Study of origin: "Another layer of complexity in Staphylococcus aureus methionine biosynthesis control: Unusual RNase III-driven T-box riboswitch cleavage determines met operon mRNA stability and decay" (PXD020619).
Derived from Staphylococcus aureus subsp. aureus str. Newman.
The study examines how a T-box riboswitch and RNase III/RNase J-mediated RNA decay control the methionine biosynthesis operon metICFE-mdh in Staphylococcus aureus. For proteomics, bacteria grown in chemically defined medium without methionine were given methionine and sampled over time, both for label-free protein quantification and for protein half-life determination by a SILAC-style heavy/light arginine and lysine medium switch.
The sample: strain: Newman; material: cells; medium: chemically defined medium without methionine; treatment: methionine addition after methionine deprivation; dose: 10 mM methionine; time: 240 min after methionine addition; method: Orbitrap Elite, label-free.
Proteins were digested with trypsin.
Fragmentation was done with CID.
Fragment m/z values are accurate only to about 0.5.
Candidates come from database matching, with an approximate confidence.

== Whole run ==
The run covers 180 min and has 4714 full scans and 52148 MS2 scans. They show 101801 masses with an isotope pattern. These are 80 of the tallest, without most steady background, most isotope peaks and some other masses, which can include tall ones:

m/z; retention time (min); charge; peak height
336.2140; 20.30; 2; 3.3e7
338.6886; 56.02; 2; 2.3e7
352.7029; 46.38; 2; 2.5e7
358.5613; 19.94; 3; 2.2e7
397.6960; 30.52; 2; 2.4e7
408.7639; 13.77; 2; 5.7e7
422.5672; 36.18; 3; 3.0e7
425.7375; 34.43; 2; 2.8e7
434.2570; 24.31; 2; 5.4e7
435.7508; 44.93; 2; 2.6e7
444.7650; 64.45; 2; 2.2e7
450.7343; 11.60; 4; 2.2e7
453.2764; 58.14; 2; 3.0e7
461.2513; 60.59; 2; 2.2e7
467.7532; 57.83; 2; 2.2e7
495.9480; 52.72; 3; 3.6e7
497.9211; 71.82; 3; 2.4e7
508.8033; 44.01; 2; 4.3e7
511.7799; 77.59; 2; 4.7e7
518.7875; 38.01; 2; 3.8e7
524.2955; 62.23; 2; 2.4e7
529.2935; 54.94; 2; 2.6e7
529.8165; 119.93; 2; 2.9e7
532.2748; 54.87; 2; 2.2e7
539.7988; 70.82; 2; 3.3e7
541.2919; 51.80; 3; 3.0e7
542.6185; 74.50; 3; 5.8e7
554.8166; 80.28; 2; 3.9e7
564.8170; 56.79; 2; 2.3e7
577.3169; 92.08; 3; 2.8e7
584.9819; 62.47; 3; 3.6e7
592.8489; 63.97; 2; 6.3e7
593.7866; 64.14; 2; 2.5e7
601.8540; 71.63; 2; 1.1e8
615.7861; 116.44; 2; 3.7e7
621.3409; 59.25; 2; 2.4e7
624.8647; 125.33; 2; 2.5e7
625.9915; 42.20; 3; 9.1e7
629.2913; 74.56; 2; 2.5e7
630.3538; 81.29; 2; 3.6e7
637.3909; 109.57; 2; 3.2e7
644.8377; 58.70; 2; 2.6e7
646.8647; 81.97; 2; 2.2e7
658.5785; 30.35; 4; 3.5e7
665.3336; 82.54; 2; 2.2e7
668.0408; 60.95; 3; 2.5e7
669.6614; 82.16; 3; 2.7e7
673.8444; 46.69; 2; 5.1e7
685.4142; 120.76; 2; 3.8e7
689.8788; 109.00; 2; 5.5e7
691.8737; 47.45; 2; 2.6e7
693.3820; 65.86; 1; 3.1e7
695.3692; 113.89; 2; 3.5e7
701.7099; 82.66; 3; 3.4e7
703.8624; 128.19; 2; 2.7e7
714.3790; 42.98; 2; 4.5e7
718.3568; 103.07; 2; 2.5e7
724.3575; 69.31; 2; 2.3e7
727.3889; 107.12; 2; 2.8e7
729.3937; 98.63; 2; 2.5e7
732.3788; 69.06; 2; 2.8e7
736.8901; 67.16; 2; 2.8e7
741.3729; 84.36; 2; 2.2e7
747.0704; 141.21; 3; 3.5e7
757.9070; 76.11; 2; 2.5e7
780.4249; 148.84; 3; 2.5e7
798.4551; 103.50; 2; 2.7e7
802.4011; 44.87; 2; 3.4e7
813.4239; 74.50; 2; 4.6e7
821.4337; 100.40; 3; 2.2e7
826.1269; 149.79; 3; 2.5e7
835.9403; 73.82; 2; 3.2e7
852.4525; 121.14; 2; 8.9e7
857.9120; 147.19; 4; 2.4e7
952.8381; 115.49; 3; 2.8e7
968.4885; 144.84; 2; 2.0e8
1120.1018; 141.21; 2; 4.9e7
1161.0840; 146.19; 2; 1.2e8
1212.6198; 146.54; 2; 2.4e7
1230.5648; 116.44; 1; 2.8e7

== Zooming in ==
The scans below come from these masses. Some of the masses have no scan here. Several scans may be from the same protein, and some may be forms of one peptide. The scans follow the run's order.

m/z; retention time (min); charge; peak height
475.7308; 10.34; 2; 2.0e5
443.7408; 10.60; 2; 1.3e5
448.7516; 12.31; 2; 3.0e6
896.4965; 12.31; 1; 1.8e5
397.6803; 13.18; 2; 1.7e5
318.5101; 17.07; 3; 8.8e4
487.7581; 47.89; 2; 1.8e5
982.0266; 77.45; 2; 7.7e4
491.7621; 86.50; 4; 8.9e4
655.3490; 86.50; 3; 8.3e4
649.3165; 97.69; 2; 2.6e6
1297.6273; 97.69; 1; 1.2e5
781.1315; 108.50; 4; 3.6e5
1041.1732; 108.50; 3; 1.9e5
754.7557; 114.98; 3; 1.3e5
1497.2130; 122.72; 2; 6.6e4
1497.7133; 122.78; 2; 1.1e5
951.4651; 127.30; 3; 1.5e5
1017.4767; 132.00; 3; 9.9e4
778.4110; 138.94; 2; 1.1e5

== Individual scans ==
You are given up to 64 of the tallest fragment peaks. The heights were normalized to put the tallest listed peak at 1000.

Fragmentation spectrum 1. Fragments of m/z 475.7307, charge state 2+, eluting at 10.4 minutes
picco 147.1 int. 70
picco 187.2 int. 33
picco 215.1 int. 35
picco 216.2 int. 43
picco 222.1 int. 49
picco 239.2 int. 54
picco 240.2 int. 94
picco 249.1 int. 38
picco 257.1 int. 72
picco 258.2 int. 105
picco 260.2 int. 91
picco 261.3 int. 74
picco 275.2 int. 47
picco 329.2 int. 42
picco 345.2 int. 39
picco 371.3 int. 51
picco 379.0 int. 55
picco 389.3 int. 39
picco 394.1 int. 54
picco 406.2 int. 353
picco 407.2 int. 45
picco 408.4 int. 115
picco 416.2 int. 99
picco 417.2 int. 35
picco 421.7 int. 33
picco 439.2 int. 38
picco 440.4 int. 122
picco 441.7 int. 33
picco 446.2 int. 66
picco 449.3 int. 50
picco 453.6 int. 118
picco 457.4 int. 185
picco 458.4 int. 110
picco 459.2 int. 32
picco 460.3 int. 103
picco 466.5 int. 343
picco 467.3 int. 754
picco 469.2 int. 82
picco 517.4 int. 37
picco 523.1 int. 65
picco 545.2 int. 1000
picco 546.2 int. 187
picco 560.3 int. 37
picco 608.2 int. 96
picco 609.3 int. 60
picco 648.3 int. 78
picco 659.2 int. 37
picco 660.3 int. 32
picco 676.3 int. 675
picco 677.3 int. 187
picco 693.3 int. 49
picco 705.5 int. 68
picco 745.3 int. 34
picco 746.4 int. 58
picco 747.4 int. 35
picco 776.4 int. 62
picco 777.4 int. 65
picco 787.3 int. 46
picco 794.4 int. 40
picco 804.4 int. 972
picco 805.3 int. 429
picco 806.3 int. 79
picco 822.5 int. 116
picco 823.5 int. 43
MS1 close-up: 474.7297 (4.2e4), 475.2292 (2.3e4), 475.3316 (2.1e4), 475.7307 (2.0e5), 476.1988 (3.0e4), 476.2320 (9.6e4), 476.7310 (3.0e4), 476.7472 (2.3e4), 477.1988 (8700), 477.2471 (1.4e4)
Interpreted peaks:
mz,ion
147.1,y1 +K
275.2,y2 +Q
406.2,y3 +M
794.4,y7
345.2,b3 +RGM
416.2,b4 +A
545.2,b5 +E
676.3,b6 +M
804.4,b7 +Q
258.2,y2-NH3
777.4,y7-NH3
659.2,b6-NH3
787.3,b7-NH3
648.3,a6
466.5,precursor-H2O²⁺
407.2,y3 iso1
417.2,b4 iso1
546.2,b5 iso1
677.3,b6 iso1
805.3,b7 iso1
Candidate: RGMAEMQK (prob. 0.99)
Protein: Pyridoxal 5'-phosphate synthase subunit PdxS (pdxS, A6QEH1)

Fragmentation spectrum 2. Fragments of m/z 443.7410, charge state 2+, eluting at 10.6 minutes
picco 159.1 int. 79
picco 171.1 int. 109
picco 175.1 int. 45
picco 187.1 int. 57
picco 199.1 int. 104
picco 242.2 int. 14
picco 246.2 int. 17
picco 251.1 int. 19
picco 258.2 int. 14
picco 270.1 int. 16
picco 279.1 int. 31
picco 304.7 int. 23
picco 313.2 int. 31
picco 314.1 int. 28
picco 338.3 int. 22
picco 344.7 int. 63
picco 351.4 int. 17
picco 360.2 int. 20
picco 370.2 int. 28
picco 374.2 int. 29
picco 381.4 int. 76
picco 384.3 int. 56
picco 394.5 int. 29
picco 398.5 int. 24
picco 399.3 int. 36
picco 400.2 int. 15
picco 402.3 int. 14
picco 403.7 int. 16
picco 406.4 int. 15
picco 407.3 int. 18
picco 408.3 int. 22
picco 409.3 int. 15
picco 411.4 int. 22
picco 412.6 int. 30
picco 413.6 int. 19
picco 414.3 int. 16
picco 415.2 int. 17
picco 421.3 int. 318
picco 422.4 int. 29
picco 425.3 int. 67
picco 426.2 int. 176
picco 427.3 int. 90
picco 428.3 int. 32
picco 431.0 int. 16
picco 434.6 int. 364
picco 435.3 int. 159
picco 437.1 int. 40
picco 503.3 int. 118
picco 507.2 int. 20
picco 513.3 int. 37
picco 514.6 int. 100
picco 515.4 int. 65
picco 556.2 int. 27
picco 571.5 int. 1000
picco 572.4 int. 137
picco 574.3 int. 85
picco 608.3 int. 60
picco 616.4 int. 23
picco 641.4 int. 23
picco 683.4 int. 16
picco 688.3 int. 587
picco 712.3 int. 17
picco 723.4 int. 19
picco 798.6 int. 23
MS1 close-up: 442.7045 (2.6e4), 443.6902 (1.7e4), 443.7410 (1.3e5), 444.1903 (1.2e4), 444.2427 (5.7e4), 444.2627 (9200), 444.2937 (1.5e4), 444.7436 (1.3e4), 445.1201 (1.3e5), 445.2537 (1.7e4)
Interpreted peaks:
mz,ion
175.1,y1 +R
374.2,y3 +QA
503.3,y4 +E
574.3,y5 +A
688.3,y6 +N
344.7,y6²⁺
199.1,b2 +VV
313.2,b3 +N
384.3,b4 +A
513.3,b5 +E
641.4,b6 +Q
171.1,a2
434.6,precursor-H2O²⁺
Candidate: VVNAEQAR (prob. 0.99)
Protein: Pyridoxal 5'-phosphate synthase subunit PdxS (pdxS, A6QEH1)

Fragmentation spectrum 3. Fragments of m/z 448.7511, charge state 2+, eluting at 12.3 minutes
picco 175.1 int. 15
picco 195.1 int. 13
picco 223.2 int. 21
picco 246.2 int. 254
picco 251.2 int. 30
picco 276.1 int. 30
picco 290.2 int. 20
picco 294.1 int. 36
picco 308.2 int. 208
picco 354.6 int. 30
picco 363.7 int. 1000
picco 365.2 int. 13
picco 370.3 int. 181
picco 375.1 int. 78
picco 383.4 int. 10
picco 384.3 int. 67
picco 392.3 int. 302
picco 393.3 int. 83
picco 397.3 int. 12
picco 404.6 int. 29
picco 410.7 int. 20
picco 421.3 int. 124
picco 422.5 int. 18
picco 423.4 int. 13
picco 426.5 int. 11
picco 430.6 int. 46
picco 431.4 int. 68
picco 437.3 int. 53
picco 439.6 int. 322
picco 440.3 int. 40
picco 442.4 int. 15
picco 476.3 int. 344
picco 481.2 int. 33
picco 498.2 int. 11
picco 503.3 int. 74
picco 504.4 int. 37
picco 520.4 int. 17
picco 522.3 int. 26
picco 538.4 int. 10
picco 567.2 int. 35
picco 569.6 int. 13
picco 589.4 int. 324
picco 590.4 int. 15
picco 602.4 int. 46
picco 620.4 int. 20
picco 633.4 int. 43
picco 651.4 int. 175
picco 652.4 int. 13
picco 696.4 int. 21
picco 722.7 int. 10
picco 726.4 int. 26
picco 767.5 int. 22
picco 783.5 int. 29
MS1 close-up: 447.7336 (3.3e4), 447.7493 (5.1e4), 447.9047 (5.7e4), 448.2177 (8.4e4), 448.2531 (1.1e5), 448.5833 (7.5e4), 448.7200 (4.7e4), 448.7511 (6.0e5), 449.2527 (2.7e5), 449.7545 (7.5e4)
Interpreted peaks:
mz,ion
246.2,y2 +AR
375.1,y3 +E
476.3,y4 +T
589.4,y5 +I
726.4,y6 +H
363.7,y6²⁺
783.5,y7 +G
392.3,y7²⁺
308.2,b3 +IGH
421.3,b4 +I
522.3,b5 +T
651.4,b6 +E
633.4,b6-H2O
439.6,precursor-H2O²⁺
590.4,y5 iso1
652.4,b6 iso1
Candidate: IGHITEAR (prob. 0.99)
Protein: Pyridoxal 5'-phosphate synthase subunit PdxS (pdxS, A6QEH1)

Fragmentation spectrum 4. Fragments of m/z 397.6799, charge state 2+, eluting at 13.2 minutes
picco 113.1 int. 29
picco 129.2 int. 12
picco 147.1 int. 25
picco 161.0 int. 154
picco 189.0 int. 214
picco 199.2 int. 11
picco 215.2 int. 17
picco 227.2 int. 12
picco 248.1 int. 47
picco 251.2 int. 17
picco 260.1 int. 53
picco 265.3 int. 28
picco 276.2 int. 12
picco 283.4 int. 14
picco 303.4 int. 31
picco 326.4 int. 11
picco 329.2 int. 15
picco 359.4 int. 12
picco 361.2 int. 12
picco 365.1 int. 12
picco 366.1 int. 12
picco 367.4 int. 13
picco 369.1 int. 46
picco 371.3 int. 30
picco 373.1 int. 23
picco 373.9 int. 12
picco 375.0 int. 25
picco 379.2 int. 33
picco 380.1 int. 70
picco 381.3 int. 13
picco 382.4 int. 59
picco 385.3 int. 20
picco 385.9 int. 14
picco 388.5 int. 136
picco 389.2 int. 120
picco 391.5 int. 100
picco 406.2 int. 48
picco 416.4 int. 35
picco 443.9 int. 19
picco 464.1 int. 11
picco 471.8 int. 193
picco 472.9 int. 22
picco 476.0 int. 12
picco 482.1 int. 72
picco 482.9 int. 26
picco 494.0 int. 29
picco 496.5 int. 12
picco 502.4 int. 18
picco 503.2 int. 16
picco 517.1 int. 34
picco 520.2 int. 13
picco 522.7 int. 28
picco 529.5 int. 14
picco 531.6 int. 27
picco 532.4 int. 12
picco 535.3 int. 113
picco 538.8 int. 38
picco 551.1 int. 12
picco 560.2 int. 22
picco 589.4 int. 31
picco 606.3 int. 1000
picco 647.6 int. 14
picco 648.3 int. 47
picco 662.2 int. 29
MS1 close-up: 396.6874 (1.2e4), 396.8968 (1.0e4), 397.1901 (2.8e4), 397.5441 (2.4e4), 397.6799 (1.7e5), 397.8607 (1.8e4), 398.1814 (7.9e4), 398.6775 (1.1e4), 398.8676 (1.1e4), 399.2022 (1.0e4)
Compared with scan 1, this peptide measures about 156.10 Da lighter. Shared peaks include scan 1's y1 and y3. Moved by the same mass: scan 1's b3 to 189.0 (b2 here), b4 to 260.1 (b3 here), b7 to 648.3 (b6 here).
Interpreted peaks:
mz,ion
147.1,y1 +K
406.2,y3 +MQ
535.3,y4 +E
606.3,y5 +A
369.1,y6²⁺ +M
189.0,b2 +GM
260.1,b3 +A
648.3,b6 +EMQ
161.0,a2
388.5,precursor-H2O²⁺
Candidate: GMAEMQK (prob. 0.95)
Protein: Pyridoxal 5'-phosphate synthase subunit PdxS (pdxS, A6QEH1)

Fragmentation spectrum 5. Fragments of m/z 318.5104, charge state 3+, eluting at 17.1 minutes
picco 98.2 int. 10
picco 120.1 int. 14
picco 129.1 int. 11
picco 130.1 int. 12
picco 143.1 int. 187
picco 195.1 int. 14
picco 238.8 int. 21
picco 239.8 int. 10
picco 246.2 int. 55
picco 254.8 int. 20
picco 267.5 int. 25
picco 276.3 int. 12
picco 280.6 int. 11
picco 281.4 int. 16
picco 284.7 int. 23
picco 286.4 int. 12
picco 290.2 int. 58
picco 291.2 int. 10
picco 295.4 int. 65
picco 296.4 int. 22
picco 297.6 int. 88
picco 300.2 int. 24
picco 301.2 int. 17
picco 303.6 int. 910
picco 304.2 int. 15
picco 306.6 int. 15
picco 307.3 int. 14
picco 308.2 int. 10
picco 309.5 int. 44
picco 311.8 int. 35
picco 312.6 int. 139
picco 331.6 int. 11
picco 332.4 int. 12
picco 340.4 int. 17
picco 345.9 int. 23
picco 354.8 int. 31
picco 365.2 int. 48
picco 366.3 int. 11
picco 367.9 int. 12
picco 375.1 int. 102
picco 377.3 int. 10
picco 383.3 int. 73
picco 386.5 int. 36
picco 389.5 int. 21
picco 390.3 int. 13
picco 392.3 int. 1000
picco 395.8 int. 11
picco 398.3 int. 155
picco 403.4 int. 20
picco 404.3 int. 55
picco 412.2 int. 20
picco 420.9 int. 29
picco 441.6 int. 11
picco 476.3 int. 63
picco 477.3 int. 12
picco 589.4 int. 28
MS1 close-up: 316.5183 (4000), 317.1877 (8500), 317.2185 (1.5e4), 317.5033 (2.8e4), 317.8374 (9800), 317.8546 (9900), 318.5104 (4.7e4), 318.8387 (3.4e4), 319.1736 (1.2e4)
Against scan 3, the neutral mass is about 57.02 Da heavier. The peaks in common include scan 3's y2, y3, y4 and y5. Moved by the same mass, divided by the ion's charge: scan 3's b3 to 365.2, y6²⁺ to 392.3, y7²⁺ to 420.9.
Interpreted peaks:
mz,ion
246.2,y2 +AR
375.1,y3 +E
476.3,y4 +T
238.8,y4²⁺
589.4,y5 +I
295.4,y5²⁺
392.3,y6²⁺ +H(cam)
420.9,y7²⁺ +G
365.2,b3 +IGH(cam)
290.2,b5²⁺ +IT
354.8,b6²⁺ +E
143.1,a2
312.6,precursor-H2O³⁺
366.3,b3 iso1
477.3,y4 iso1
Candidate: IGH(cam)ITEAR (prob. 0.60) / (cam)-IGHITEAR (prob. 0.30)
Positional isomers that this scan does not fully resolve.
Protein: Pyridoxal 5'-phosphate synthase subunit PdxS (pdxS, A6QEH1)

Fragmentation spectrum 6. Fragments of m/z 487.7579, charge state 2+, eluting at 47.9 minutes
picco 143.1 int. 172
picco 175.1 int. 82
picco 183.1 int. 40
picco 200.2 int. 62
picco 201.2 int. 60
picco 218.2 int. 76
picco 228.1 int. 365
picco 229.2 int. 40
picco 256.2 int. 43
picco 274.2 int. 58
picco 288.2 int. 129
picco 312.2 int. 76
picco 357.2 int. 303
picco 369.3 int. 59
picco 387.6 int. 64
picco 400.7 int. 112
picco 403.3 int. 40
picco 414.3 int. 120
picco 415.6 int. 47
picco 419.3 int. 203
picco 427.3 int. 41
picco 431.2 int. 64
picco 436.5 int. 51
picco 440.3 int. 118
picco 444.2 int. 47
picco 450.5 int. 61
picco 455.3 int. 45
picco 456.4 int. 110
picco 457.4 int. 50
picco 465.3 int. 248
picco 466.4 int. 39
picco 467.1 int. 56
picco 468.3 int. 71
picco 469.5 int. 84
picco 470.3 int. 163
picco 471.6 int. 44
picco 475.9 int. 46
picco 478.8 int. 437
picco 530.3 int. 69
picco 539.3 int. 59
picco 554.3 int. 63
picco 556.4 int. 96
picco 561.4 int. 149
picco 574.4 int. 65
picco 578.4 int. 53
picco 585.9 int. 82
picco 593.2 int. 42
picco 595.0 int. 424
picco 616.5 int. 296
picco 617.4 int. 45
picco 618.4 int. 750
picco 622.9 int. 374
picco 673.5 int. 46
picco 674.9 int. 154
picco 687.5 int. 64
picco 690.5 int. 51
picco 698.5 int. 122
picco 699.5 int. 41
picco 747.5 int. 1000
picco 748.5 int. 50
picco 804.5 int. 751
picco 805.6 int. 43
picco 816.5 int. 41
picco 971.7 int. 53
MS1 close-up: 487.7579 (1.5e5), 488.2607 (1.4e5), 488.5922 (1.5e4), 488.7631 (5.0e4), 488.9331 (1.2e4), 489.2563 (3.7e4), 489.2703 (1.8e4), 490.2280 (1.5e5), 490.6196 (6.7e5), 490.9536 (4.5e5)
Interpreted peaks:
mz,ion
175.1,y1 +R
288.2,y2 +L
419.3,y3 +M
561.4,y5 +AA
618.4,y6 +G
747.5,y7 +E
804.5,y8 +G
228.1,b2 +(cam)-IG
357.2,b3 +E
414.3,b4 +G
556.4,b6 +AA
687.5,b7 +M
143.1,a1
200.2,a2
478.8,precursor-H2O²⁺
748.5,y7 iso1
805.6,y8 iso1
Candidate: (cam)-IGEGAAMLR (prob. 0.60)
Protein: Pyridoxal 5'-phosphate synthase subunit PdxS (pdxS, A6QEH1), if the peptide is right

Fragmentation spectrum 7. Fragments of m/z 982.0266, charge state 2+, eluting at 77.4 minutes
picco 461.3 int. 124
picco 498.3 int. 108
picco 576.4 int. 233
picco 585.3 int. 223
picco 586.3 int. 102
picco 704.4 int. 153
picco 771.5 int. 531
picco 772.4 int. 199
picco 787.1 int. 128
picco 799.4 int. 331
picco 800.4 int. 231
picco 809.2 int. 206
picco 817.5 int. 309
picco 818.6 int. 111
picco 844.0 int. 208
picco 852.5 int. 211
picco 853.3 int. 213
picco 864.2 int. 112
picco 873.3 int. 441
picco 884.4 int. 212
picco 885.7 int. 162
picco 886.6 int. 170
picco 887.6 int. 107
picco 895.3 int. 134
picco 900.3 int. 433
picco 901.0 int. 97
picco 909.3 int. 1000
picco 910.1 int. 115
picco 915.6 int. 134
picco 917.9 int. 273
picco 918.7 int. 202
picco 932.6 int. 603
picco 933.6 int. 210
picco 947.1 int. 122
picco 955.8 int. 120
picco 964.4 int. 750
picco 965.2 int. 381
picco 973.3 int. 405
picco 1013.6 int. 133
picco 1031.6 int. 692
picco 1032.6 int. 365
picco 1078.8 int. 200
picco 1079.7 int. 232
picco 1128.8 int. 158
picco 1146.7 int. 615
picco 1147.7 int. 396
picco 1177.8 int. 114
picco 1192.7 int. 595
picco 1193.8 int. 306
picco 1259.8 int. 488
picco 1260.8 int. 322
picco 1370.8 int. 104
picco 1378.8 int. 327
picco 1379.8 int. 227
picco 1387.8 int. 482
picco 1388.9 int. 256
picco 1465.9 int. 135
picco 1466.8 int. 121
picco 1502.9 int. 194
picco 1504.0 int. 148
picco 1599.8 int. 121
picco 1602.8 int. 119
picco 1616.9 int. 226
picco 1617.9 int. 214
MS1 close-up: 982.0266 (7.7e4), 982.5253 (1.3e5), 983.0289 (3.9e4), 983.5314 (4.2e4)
Interpreted peaks:
mz,ion
498.3,y4
585.3,y5 +S
771.5,y6 +W
1031.6,y8 +FI
1146.7,y9 +D
1259.8,y10 +I
1387.8,y11 +K
1502.9,y12 +D
1616.9,y13 +N
809.2,y13²⁺
873.3,y14²⁺ +K
461.3,b4
576.4,b5 +D
704.4,b6 +K
817.5,b7 +I
932.6,b8 +D
1079.7,b9 +F
1192.7,b10 +I
1378.8,b11 +W
1465.9,b12 +S
1602.8,b13 +H
852.5,b14²⁺ +T
909.3,b15²⁺ +L
1013.6,y8-H2O
1370.8,y11-NH3
864.2,y14-H2O²⁺
915.6,b8-NH3
973.3,precursor-H2O²⁺
586.3,y5 iso1
772.4,y6 iso1
818.6,b7 iso1
933.6,b8 iso1
1032.6,y8 iso1
1147.7,y9 iso1
1193.8,b10 iso1
1260.8,y10 iso1
1379.8,b11 iso1
1388.9,y11 iso1
1466.8,b12 iso1
1504.0,y12 iso1
1617.9,y13 iso1
Candidate: AFKNDKIDFIWSHTLK (prob. 0.99)
Protein: Thioredoxin reductase (trxB, P66010)

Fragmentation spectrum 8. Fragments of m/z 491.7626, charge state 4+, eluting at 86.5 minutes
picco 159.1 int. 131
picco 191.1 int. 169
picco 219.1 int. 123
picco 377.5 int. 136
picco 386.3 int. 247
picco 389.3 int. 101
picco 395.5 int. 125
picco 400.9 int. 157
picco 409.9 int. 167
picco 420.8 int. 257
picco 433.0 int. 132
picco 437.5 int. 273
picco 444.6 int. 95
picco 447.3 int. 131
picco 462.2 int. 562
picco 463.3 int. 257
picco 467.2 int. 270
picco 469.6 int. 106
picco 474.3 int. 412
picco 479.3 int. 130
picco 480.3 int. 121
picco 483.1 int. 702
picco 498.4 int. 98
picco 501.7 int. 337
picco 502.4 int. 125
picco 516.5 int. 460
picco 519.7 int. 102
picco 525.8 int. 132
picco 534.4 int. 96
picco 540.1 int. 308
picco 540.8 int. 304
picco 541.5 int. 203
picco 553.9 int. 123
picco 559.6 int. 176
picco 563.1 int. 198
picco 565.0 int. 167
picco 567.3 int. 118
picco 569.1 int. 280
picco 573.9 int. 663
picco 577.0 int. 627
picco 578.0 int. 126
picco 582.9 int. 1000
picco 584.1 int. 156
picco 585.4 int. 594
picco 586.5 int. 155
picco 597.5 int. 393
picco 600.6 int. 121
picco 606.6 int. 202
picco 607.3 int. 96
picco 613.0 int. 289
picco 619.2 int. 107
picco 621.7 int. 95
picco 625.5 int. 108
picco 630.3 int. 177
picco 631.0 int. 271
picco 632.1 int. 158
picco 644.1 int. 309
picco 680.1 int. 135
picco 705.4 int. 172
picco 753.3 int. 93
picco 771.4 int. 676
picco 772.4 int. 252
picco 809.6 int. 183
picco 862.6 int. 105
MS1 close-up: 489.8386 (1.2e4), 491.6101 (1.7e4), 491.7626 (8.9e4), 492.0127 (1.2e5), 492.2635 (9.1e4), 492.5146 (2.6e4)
Compared with scan 7, the neutral mass is about 0.98 Da heavier. Recurring here: that scan's y4, y5, y6 and y13²⁺.
Interpreted peaks:
mz,ion
498.4,y4
585.4,y5 +S
771.4,y6 +W
516.5,y8²⁺ +FI
573.9,y9²⁺ +D
630.3,y10²⁺ +I
501.7,y12³⁺ +DK
809.6,y13²⁺ +N(deam)
540.1,y13³⁺
582.9,y14³⁺ +K
219.1,b2 +AF
462.2,b4 +KN(deam)
705.4,b6 +DK
409.9,b7²⁺ +I
467.2,b8²⁺ +D
540.8,b9²⁺ +F
597.5,b10²⁺ +I
567.3,y5-H2O
191.1,a2
159.1,W immonium
586.5,y5 iso1
772.4,y6 iso1
Candidate: AFKN(deam)DKIDFIWSHTLK (prob. 0.98)
Protein: Thioredoxin reductase (trxB, P66010)

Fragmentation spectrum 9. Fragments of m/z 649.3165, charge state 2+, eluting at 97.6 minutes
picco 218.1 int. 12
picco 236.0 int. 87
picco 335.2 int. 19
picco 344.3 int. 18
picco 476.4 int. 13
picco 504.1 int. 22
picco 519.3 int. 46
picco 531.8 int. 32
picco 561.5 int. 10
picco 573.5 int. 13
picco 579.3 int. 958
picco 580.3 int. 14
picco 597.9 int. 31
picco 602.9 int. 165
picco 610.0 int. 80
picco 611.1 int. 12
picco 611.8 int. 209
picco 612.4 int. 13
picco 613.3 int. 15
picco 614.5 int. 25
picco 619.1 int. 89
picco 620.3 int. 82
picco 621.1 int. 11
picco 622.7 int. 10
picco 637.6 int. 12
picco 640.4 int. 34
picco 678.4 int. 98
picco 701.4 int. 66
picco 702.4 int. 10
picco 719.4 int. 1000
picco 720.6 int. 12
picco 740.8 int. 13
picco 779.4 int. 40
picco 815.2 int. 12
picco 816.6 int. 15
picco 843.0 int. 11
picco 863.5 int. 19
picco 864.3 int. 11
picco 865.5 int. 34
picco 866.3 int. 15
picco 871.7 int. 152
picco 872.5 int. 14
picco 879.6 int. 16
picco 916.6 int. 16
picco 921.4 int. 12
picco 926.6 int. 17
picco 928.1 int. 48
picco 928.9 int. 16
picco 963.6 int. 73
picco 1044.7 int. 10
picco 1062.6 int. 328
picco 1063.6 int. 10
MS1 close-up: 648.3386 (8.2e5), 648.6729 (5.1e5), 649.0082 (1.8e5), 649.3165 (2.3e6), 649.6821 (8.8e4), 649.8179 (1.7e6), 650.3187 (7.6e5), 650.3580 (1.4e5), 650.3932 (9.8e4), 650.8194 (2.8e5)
Interpreted peaks:
mz,ion
236.0,y2 +C(cam)G
579.3,y5 +PFV
678.4,y6 +V
779.4,y7 +T
519.3,b4
719.4,b6 +TV
963.6,b8 +PF
1062.6,b9 +V
531.8,b9²⁺
611.8,b10²⁺ +C(cam)
701.4,b6-H2O
602.9,b10-H2O²⁺
640.4,precursor-H2O²⁺
580.3,y5 iso1
1063.6,b9 iso1
Candidate: KDQFTVPFVC(cam)G (prob. 0.99)
Protein: Pyridoxal 5'-phosphate synthase subunit PdxS (pdxS, A6QEH1)

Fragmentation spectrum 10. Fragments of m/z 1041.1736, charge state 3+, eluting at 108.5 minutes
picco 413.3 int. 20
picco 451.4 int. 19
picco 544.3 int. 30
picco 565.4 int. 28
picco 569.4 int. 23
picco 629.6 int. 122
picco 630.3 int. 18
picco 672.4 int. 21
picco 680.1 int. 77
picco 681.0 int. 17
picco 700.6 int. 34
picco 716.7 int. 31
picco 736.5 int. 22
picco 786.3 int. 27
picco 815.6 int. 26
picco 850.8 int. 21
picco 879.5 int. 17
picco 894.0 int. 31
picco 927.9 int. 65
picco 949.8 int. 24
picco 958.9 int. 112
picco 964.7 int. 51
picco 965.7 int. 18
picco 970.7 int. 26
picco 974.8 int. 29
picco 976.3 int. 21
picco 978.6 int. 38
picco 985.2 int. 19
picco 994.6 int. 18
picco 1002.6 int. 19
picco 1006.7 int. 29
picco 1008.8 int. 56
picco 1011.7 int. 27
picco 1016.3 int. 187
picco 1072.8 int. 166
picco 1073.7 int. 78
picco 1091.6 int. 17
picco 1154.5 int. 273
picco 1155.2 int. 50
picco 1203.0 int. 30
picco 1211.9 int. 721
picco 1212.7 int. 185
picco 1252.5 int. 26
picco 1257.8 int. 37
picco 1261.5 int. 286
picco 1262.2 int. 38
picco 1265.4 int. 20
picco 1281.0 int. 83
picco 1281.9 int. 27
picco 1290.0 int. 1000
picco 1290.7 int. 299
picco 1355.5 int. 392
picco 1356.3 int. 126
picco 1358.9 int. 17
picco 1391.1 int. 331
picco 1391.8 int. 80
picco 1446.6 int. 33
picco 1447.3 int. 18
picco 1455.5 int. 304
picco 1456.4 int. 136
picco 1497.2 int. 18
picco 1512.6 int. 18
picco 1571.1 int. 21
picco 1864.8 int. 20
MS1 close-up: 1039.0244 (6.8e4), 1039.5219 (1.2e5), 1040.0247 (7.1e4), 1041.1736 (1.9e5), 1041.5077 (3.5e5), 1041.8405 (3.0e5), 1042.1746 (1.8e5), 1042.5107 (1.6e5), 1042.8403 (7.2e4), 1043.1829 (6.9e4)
Interpreted peaks:
mz,ion
1257.8,y10
629.6,y10²⁺
680.1,y11²⁺ +T
736.5,y12²⁺ +L
786.3,y13²⁺ +V
850.8,y14²⁺ +E
894.0,y15²⁺ +S
958.9,y16²⁺ +E
1016.3,y17²⁺ +D
1072.8,y18²⁺ +I
1154.5,y19²⁺ +Y
1211.9,y20²⁺ +D
1261.5,y21²⁺ +V
1290.0,y22²⁺ +G
1355.5,y23²⁺ +M
1391.1,y24²⁺ +A
1455.5,y25²⁺ +E
970.7,y25³⁺
413.3,b4
544.3,b5 +M
700.6,b7 +GV
815.6,b8 +D
978.6,b9 +Y
1091.6,b10 +I
1281.0,y22-H2O²⁺ or y22-NH3²⁺
Candidate: VLEAMGVDYIDESEVLTPADEEYHLRK (prob. 0.99)
Protein: Pyridoxal 5'-phosphate synthase subunit PdxS (pdxS, A6QEH1)

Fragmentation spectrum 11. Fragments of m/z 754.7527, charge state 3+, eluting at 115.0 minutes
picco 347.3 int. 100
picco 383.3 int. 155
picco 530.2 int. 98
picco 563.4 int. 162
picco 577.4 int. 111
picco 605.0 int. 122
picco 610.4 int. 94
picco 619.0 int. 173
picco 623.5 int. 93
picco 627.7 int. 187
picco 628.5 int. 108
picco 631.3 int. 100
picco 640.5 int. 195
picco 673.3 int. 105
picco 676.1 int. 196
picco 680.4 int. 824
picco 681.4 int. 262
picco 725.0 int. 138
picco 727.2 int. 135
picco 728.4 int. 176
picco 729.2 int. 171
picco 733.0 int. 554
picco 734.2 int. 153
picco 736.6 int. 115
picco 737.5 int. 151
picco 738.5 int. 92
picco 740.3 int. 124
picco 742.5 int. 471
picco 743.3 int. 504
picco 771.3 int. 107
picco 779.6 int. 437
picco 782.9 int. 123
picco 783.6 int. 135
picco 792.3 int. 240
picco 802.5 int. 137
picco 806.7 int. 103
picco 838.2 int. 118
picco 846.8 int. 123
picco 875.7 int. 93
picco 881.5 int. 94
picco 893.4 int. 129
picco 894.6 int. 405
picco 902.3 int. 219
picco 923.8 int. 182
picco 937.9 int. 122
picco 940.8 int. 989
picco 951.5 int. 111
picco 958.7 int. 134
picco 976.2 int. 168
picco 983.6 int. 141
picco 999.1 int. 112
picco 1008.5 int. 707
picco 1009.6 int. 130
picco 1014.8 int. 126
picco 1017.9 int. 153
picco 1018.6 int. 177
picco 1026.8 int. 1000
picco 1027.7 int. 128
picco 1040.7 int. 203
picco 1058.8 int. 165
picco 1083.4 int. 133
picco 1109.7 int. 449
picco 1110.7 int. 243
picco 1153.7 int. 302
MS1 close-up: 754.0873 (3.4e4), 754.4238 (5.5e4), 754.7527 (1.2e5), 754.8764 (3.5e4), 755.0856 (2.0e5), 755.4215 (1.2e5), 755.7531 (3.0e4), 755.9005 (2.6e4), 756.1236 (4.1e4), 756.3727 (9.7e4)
Interpreted peaks:
mz,ion
347.3,y3 +VTK
623.5,y5 +YI
680.4,y6 +G
779.6,y7 +V
894.6,y8 +D
1109.7,y10 +TN
640.5,y12²⁺ +GI
940.8,y17²⁺
976.2,y18²⁺ +A
1026.8,y19²⁺ +T
1083.4,y20²⁺ +L
383.3,b4
983.6,b9
1040.7,b10 +G
1153.7,b11 +I
577.4,b11²⁺
742.5,b14²⁺ +TND
792.3,b15²⁺ +V
902.3,b17²⁺ +GY
958.7,b18²⁺ +I
1058.8,b20²⁺ +VT
737.5,b7-H2O
1008.5,y9 or b19²⁺
681.4,y6 iso1
738.5,b7-H2O iso1
1110.7,y10 iso1
Candidate: PLTAPFKDLGITNDVGYIVTK (prob. 0.99)
Protein: Thioredoxin reductase (trxB, P66010)

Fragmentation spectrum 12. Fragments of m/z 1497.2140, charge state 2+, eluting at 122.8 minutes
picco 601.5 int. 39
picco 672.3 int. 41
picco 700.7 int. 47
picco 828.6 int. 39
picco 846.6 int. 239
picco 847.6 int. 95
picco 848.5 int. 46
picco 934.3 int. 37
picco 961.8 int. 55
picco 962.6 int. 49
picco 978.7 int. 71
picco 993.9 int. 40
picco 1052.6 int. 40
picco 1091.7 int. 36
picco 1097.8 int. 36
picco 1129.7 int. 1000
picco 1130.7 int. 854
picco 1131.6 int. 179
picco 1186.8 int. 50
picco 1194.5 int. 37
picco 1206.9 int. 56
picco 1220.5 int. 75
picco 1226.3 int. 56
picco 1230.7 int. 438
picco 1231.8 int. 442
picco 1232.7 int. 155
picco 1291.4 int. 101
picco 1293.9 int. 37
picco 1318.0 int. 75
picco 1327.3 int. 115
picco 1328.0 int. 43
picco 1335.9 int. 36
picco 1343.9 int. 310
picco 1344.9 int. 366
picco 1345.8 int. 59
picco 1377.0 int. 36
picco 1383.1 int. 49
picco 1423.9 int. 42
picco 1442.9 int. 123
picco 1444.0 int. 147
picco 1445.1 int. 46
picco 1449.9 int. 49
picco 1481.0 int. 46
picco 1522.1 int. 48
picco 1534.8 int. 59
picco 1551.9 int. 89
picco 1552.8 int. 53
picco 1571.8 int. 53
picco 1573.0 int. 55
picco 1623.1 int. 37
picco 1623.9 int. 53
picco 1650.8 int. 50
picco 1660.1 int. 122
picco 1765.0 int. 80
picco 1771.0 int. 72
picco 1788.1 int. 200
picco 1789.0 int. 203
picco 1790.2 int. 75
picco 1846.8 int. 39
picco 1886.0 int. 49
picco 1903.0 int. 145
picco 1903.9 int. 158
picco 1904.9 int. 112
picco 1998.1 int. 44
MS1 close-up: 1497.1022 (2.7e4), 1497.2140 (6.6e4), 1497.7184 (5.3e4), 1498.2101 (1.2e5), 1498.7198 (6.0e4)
Compared with scan 10, the neutral mass is about 128.09 Da lighter. Shared peaks include scan 10's b7, b9 and b10. Shifted by that mass, divided by the ion's charge: scan 10's y10 to 1129.7 (y9 here), y23²⁺ to 1291.4 (y22²⁺ here).
Interpreted peaks:
mz,ion
846.6,y6
1129.7,y9 +PAD
1230.7,y10 +T
1343.9,y11 +L
1442.9,y12 +V
1571.8,y13 +E
1788.1,y15 +ES
1903.0,y16 +D
1291.4,y22²⁺
601.5,b6
700.7,b7 +V
978.7,b9 +DY
1091.7,b10 +I
1335.9,b12 +DE
1551.9,b14 +SE
1650.8,b15 +V
828.6,y6-H2O
1771.0,y15-NH3
1886.0,y16-NH3
1998.1,y17-H2O
1344.9,b24-H2O²⁺
847.6,y6 iso1
1130.7,y9 iso1
1552.8,b14 iso1
1573.0,y13 iso1
1789.0,y15 iso1
1903.9,y16 iso1
Candidate: VLEAMGVDYIDESEVLTPADEEYHLR (prob. 0.99)
Protein: Pyridoxal 5'-phosphate synthase subunit PdxS (pdxS, A6QEH1)

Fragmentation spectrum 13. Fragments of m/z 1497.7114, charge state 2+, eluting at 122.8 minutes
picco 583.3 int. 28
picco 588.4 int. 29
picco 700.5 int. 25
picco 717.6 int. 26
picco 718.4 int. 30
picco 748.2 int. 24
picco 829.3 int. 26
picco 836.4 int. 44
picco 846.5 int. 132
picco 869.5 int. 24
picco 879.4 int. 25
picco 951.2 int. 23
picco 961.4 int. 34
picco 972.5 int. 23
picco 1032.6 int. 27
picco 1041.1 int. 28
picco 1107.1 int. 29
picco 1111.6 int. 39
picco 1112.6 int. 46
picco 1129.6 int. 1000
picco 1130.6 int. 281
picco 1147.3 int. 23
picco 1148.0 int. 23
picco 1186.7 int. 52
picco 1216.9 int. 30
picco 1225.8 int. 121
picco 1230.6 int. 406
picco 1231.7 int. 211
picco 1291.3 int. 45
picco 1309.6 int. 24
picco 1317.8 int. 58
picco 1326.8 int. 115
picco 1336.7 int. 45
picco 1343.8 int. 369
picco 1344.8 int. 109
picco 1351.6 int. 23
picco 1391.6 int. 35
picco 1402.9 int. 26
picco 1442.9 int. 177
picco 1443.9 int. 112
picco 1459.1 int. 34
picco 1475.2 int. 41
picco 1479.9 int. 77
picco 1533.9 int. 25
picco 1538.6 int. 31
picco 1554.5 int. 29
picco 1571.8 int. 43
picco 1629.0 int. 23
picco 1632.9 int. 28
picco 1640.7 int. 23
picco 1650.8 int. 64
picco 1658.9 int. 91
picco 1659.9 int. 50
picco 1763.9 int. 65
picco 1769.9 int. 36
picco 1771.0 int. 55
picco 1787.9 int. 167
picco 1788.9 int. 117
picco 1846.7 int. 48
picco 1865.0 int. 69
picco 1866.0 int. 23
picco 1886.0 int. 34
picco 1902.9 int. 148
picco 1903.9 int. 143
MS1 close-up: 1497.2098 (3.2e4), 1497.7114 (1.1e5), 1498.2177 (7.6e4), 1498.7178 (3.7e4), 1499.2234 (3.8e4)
Interpreted peaks:
mz,ion
588.4,y4
717.6,y5 +E
846.5,y6 +E
961.4,y7 +D
1032.6,y8 +A
1129.6,y9 +P
1230.6,y10 +T
1343.8,y11 +L
1442.9,y12 +V
1571.8,y13 +E
1658.9,y14 +S
1787.9,y15 +E
1902.9,y16 +D
1225.8,y21²⁺
1291.3,y22²⁺ +M
1326.8,y23²⁺ +A
700.5,b7
1650.8,b15
1763.9,b16 +L
1865.0,b17 +T
1111.6,y9-H2O
1112.6,y9-NH3
1769.9,y15-H2O
1886.0,y16-NH3
1533.9,b14-H2O
1632.9,b15-H2O
1130.6,y9 iso1
1231.7,y10 iso1
1344.8,y11 iso1
1443.9,y12 iso1
1659.9,y14 iso1
1788.9,y15 iso1
1866.0,b17 iso1
1903.9,y16 iso1
Candidate: VLEAMGVDYIDESEVLTPADEEYHLR with an M+1 precursor (prob. 0.99)
Protein: Pyridoxal 5'-phosphate synthase subunit PdxS (pdxS, A6QEH1)

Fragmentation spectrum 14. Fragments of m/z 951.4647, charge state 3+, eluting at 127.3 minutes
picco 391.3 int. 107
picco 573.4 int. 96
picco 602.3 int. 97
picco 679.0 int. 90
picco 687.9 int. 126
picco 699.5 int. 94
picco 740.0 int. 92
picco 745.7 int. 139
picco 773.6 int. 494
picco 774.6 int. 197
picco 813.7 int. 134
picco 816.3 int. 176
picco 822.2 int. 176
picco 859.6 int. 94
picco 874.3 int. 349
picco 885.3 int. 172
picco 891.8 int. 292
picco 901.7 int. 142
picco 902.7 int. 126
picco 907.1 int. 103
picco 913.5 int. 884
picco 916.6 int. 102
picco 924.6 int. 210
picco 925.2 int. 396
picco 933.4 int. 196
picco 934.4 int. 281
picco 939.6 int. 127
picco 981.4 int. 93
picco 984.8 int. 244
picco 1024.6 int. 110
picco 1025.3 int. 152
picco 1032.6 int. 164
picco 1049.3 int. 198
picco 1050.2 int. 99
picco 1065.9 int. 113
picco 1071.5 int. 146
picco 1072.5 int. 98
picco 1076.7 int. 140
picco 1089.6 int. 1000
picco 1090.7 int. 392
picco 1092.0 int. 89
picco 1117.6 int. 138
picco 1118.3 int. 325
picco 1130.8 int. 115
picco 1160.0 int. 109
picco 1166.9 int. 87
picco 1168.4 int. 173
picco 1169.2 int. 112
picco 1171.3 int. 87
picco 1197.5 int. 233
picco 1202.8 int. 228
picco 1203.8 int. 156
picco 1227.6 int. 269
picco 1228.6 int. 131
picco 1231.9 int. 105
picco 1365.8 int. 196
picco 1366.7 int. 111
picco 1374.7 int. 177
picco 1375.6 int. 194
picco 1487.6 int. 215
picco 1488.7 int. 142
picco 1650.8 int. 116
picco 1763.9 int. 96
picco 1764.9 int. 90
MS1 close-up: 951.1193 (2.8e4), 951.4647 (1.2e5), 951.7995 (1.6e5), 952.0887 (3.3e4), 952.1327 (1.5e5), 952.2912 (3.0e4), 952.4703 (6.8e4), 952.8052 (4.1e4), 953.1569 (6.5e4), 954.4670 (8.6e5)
Interpreted peaks:
mz,ion
391.3,y3 +PFK
773.6,y7
901.7,y8 +K
1032.6,y9 +M
1089.6,y10 +G
1202.8,y11 +I
1365.8,y12 +Y
740.0,y13²⁺ +I
813.7,y14²⁺ +F
891.8,y16²⁺ +GV
984.8,y18²⁺ +AD
1049.3,y19²⁺ +E
1117.6,y20²⁺ +H
745.7,y20³⁺
1168.4,y21²⁺ +T
913.5,y25³⁺
885.3,b8
1227.6,b12
1374.7,b13 +F
687.9,b13²⁺
1487.6,b14 +I
1650.8,b15 +Y
1763.9,b16 +I
1231.9,b23²⁺
679.0,b13-H2O²⁺
774.6,y7 iso1
1090.7,y10 iso1
1203.8,y11 iso1
1228.6,b12 iso1
1366.7,y12 iso1
1488.7,b14 iso1
1764.9,b16 iso1
Candidate: DGSEETHEADGVFIYIGMKPLTAPFK (prob. 0.99)
Protein: Thioredoxin reductase (trxB, P66010)

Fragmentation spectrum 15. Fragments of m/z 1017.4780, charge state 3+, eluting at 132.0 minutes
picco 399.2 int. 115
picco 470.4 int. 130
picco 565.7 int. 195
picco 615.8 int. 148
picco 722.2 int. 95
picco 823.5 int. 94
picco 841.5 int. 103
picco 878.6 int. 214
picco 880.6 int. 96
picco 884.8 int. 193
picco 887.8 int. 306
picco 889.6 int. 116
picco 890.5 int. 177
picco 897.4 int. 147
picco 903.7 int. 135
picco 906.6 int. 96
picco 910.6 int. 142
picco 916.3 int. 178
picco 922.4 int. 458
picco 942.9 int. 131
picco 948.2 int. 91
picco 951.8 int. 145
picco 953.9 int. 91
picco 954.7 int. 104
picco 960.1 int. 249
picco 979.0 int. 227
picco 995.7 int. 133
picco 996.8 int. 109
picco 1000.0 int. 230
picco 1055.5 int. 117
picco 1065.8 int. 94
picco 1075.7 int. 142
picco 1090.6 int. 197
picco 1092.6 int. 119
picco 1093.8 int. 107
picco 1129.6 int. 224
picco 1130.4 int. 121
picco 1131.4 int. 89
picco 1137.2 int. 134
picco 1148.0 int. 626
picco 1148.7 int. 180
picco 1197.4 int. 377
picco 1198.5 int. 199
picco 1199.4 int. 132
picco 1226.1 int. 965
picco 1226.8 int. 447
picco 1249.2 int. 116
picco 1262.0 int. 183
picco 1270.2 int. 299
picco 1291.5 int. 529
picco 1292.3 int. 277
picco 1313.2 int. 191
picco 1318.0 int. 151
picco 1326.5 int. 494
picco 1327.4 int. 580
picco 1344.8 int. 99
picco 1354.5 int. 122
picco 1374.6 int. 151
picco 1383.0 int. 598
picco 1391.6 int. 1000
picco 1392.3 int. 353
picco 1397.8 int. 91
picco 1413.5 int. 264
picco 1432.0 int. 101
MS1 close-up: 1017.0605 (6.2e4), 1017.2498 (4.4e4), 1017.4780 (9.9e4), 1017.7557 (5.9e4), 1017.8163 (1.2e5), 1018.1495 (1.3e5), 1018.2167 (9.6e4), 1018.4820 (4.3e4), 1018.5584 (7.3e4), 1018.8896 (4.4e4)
Interpreted peaks:
mz,ion
1129.6,y9
615.8,y10²⁺ +T
1197.4,y20²⁺
1226.1,y21²⁺ +G
1291.5,y22²⁺ +M
1326.5,y23²⁺ +A
1391.6,y24²⁺ +E
399.2,b3 +(cam)-VLE
470.4,b4 +A
1148.7,b10
1374.6,b12-H2O
1130.4,y9 iso1
Candidate: (cam)-VLEAMGVDYIDESEVLTPADEEYHLR (prob. 0.30)
Protein: Pyridoxal 5'-phosphate synthase subunit PdxS (pdxS, A6QEH1), if the peptide is right

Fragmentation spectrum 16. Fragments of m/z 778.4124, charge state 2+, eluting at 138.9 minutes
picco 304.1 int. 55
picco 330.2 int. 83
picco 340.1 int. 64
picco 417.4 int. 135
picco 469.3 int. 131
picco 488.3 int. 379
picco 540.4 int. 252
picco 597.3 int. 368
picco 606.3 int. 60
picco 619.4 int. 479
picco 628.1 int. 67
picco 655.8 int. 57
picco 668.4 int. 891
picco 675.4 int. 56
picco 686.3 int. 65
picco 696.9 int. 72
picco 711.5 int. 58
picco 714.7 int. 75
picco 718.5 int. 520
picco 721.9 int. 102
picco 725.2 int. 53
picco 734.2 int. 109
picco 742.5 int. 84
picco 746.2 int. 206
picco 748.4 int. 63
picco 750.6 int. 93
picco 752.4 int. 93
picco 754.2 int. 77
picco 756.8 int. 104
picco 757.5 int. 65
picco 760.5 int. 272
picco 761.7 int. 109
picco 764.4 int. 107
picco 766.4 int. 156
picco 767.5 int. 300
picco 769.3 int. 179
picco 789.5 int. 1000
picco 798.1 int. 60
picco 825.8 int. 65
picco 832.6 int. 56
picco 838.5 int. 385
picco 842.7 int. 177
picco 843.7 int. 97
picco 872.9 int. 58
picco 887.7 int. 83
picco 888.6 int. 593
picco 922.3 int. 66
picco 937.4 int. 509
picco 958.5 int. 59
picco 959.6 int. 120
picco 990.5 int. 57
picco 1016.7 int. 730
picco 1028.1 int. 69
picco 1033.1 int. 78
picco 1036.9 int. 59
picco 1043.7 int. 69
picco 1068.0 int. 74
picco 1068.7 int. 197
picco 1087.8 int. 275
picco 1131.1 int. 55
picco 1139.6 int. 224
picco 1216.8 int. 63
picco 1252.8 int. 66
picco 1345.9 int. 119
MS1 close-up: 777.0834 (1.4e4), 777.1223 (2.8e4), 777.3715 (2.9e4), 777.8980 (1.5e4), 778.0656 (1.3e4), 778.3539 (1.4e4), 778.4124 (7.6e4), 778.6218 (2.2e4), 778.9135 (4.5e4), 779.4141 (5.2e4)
Interpreted peaks:
mz,ion
304.1,y2 +ER
417.4,y3 +L
488.3,y4 +A
619.4,y5 +M
718.5,y6 +V
789.5,y7 +A
888.6,y8 +V
959.6,y9 +A
1016.7,y10 +G
1087.8,y11 +A
1216.8,y12 +E
1345.9,y13 +E
340.1,b3 +(+26)-IAE
469.3,b4 +E
540.4,b5 +A
597.3,b6 +G
668.4,b7 +A
767.5,b8 +V
838.5,b9 +A
937.4,b10 +V
1068.7,b11 +M
1139.6,b12 +A
1252.8,b13 +L
Candidate: (+26)-IAEEAGAVAVMALER (prob. 0.90)
Protein: Pyridoxal 5'-phosphate synthase subunit PdxS (pdxS, A6QEH1)

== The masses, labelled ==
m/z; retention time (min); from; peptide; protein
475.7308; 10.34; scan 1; RGMAEMQK; pdxS
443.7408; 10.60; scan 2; VVNAEQAR; pdxS
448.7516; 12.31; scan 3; IGHITEAR; pdxS
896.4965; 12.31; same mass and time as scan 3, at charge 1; IGHITEAR; pdxS
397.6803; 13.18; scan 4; GMAEMQK; pdxS
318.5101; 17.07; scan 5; IGH(cam)ITEAR (site uncertain); pdxS
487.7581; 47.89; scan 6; (cam)-IGEGAAMLR (uncertain); pdxS, if the peptide is right
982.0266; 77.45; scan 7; AFKNDKIDFIWSHTLK; trxB
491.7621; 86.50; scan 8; AFKN(deam)DKIDFIWSHTLK; trxB
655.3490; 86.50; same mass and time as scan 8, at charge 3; AFKN(deam)DKIDFIWSHTLK; trxB
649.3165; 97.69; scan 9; KDQFTVPFVC(cam)G; pdxS
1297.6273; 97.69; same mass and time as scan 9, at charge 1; KDQFTVPFVC(cam)G; pdxS
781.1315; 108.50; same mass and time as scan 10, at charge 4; VLEAMGVDYIDESEVLTPADEEYHLRK; pdxS
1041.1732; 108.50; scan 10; VLEAMGVDYIDESEVLTPADEEYHLRK; pdxS
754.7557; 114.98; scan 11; PLTAPFKDLGITNDVGYIVTK; trxB
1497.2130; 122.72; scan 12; VLEAMGVDYIDESEVLTPADEEYHLR; pdxS
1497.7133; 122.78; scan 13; VLEAMGVDYIDESEVLTPADEEYHLR with an M+1 precursor; pdxS
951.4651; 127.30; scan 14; DGSEETHEADGVFIYIGMKPLTAPFK; trxB
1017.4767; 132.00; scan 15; (cam)-VLEAMGVDYIDESEVLTPADEEYHLR (only a guess); pdxS, if the peptide is right
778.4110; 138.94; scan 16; (+26)-IAEEAGAVAVMALER; pdxS

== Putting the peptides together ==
- Scans 1, 2, 3, 4, 5, 9, 10, 12, 13 and 16: 8 peptides of Pyridoxal 5'-phosphate synthase subunit PdxS (pdxS, A6QEH1). These scans cover residues 12-19, 26-48 and 85-129 of its 295 residues. Scans 6 and 15 may belong here too.
- Scans 7, 8, 11 and 14: 3 peptides of Thioredoxin reductase (trxB, P66010). These scans cover residues 189-204 and 223-262 of its 311 residues.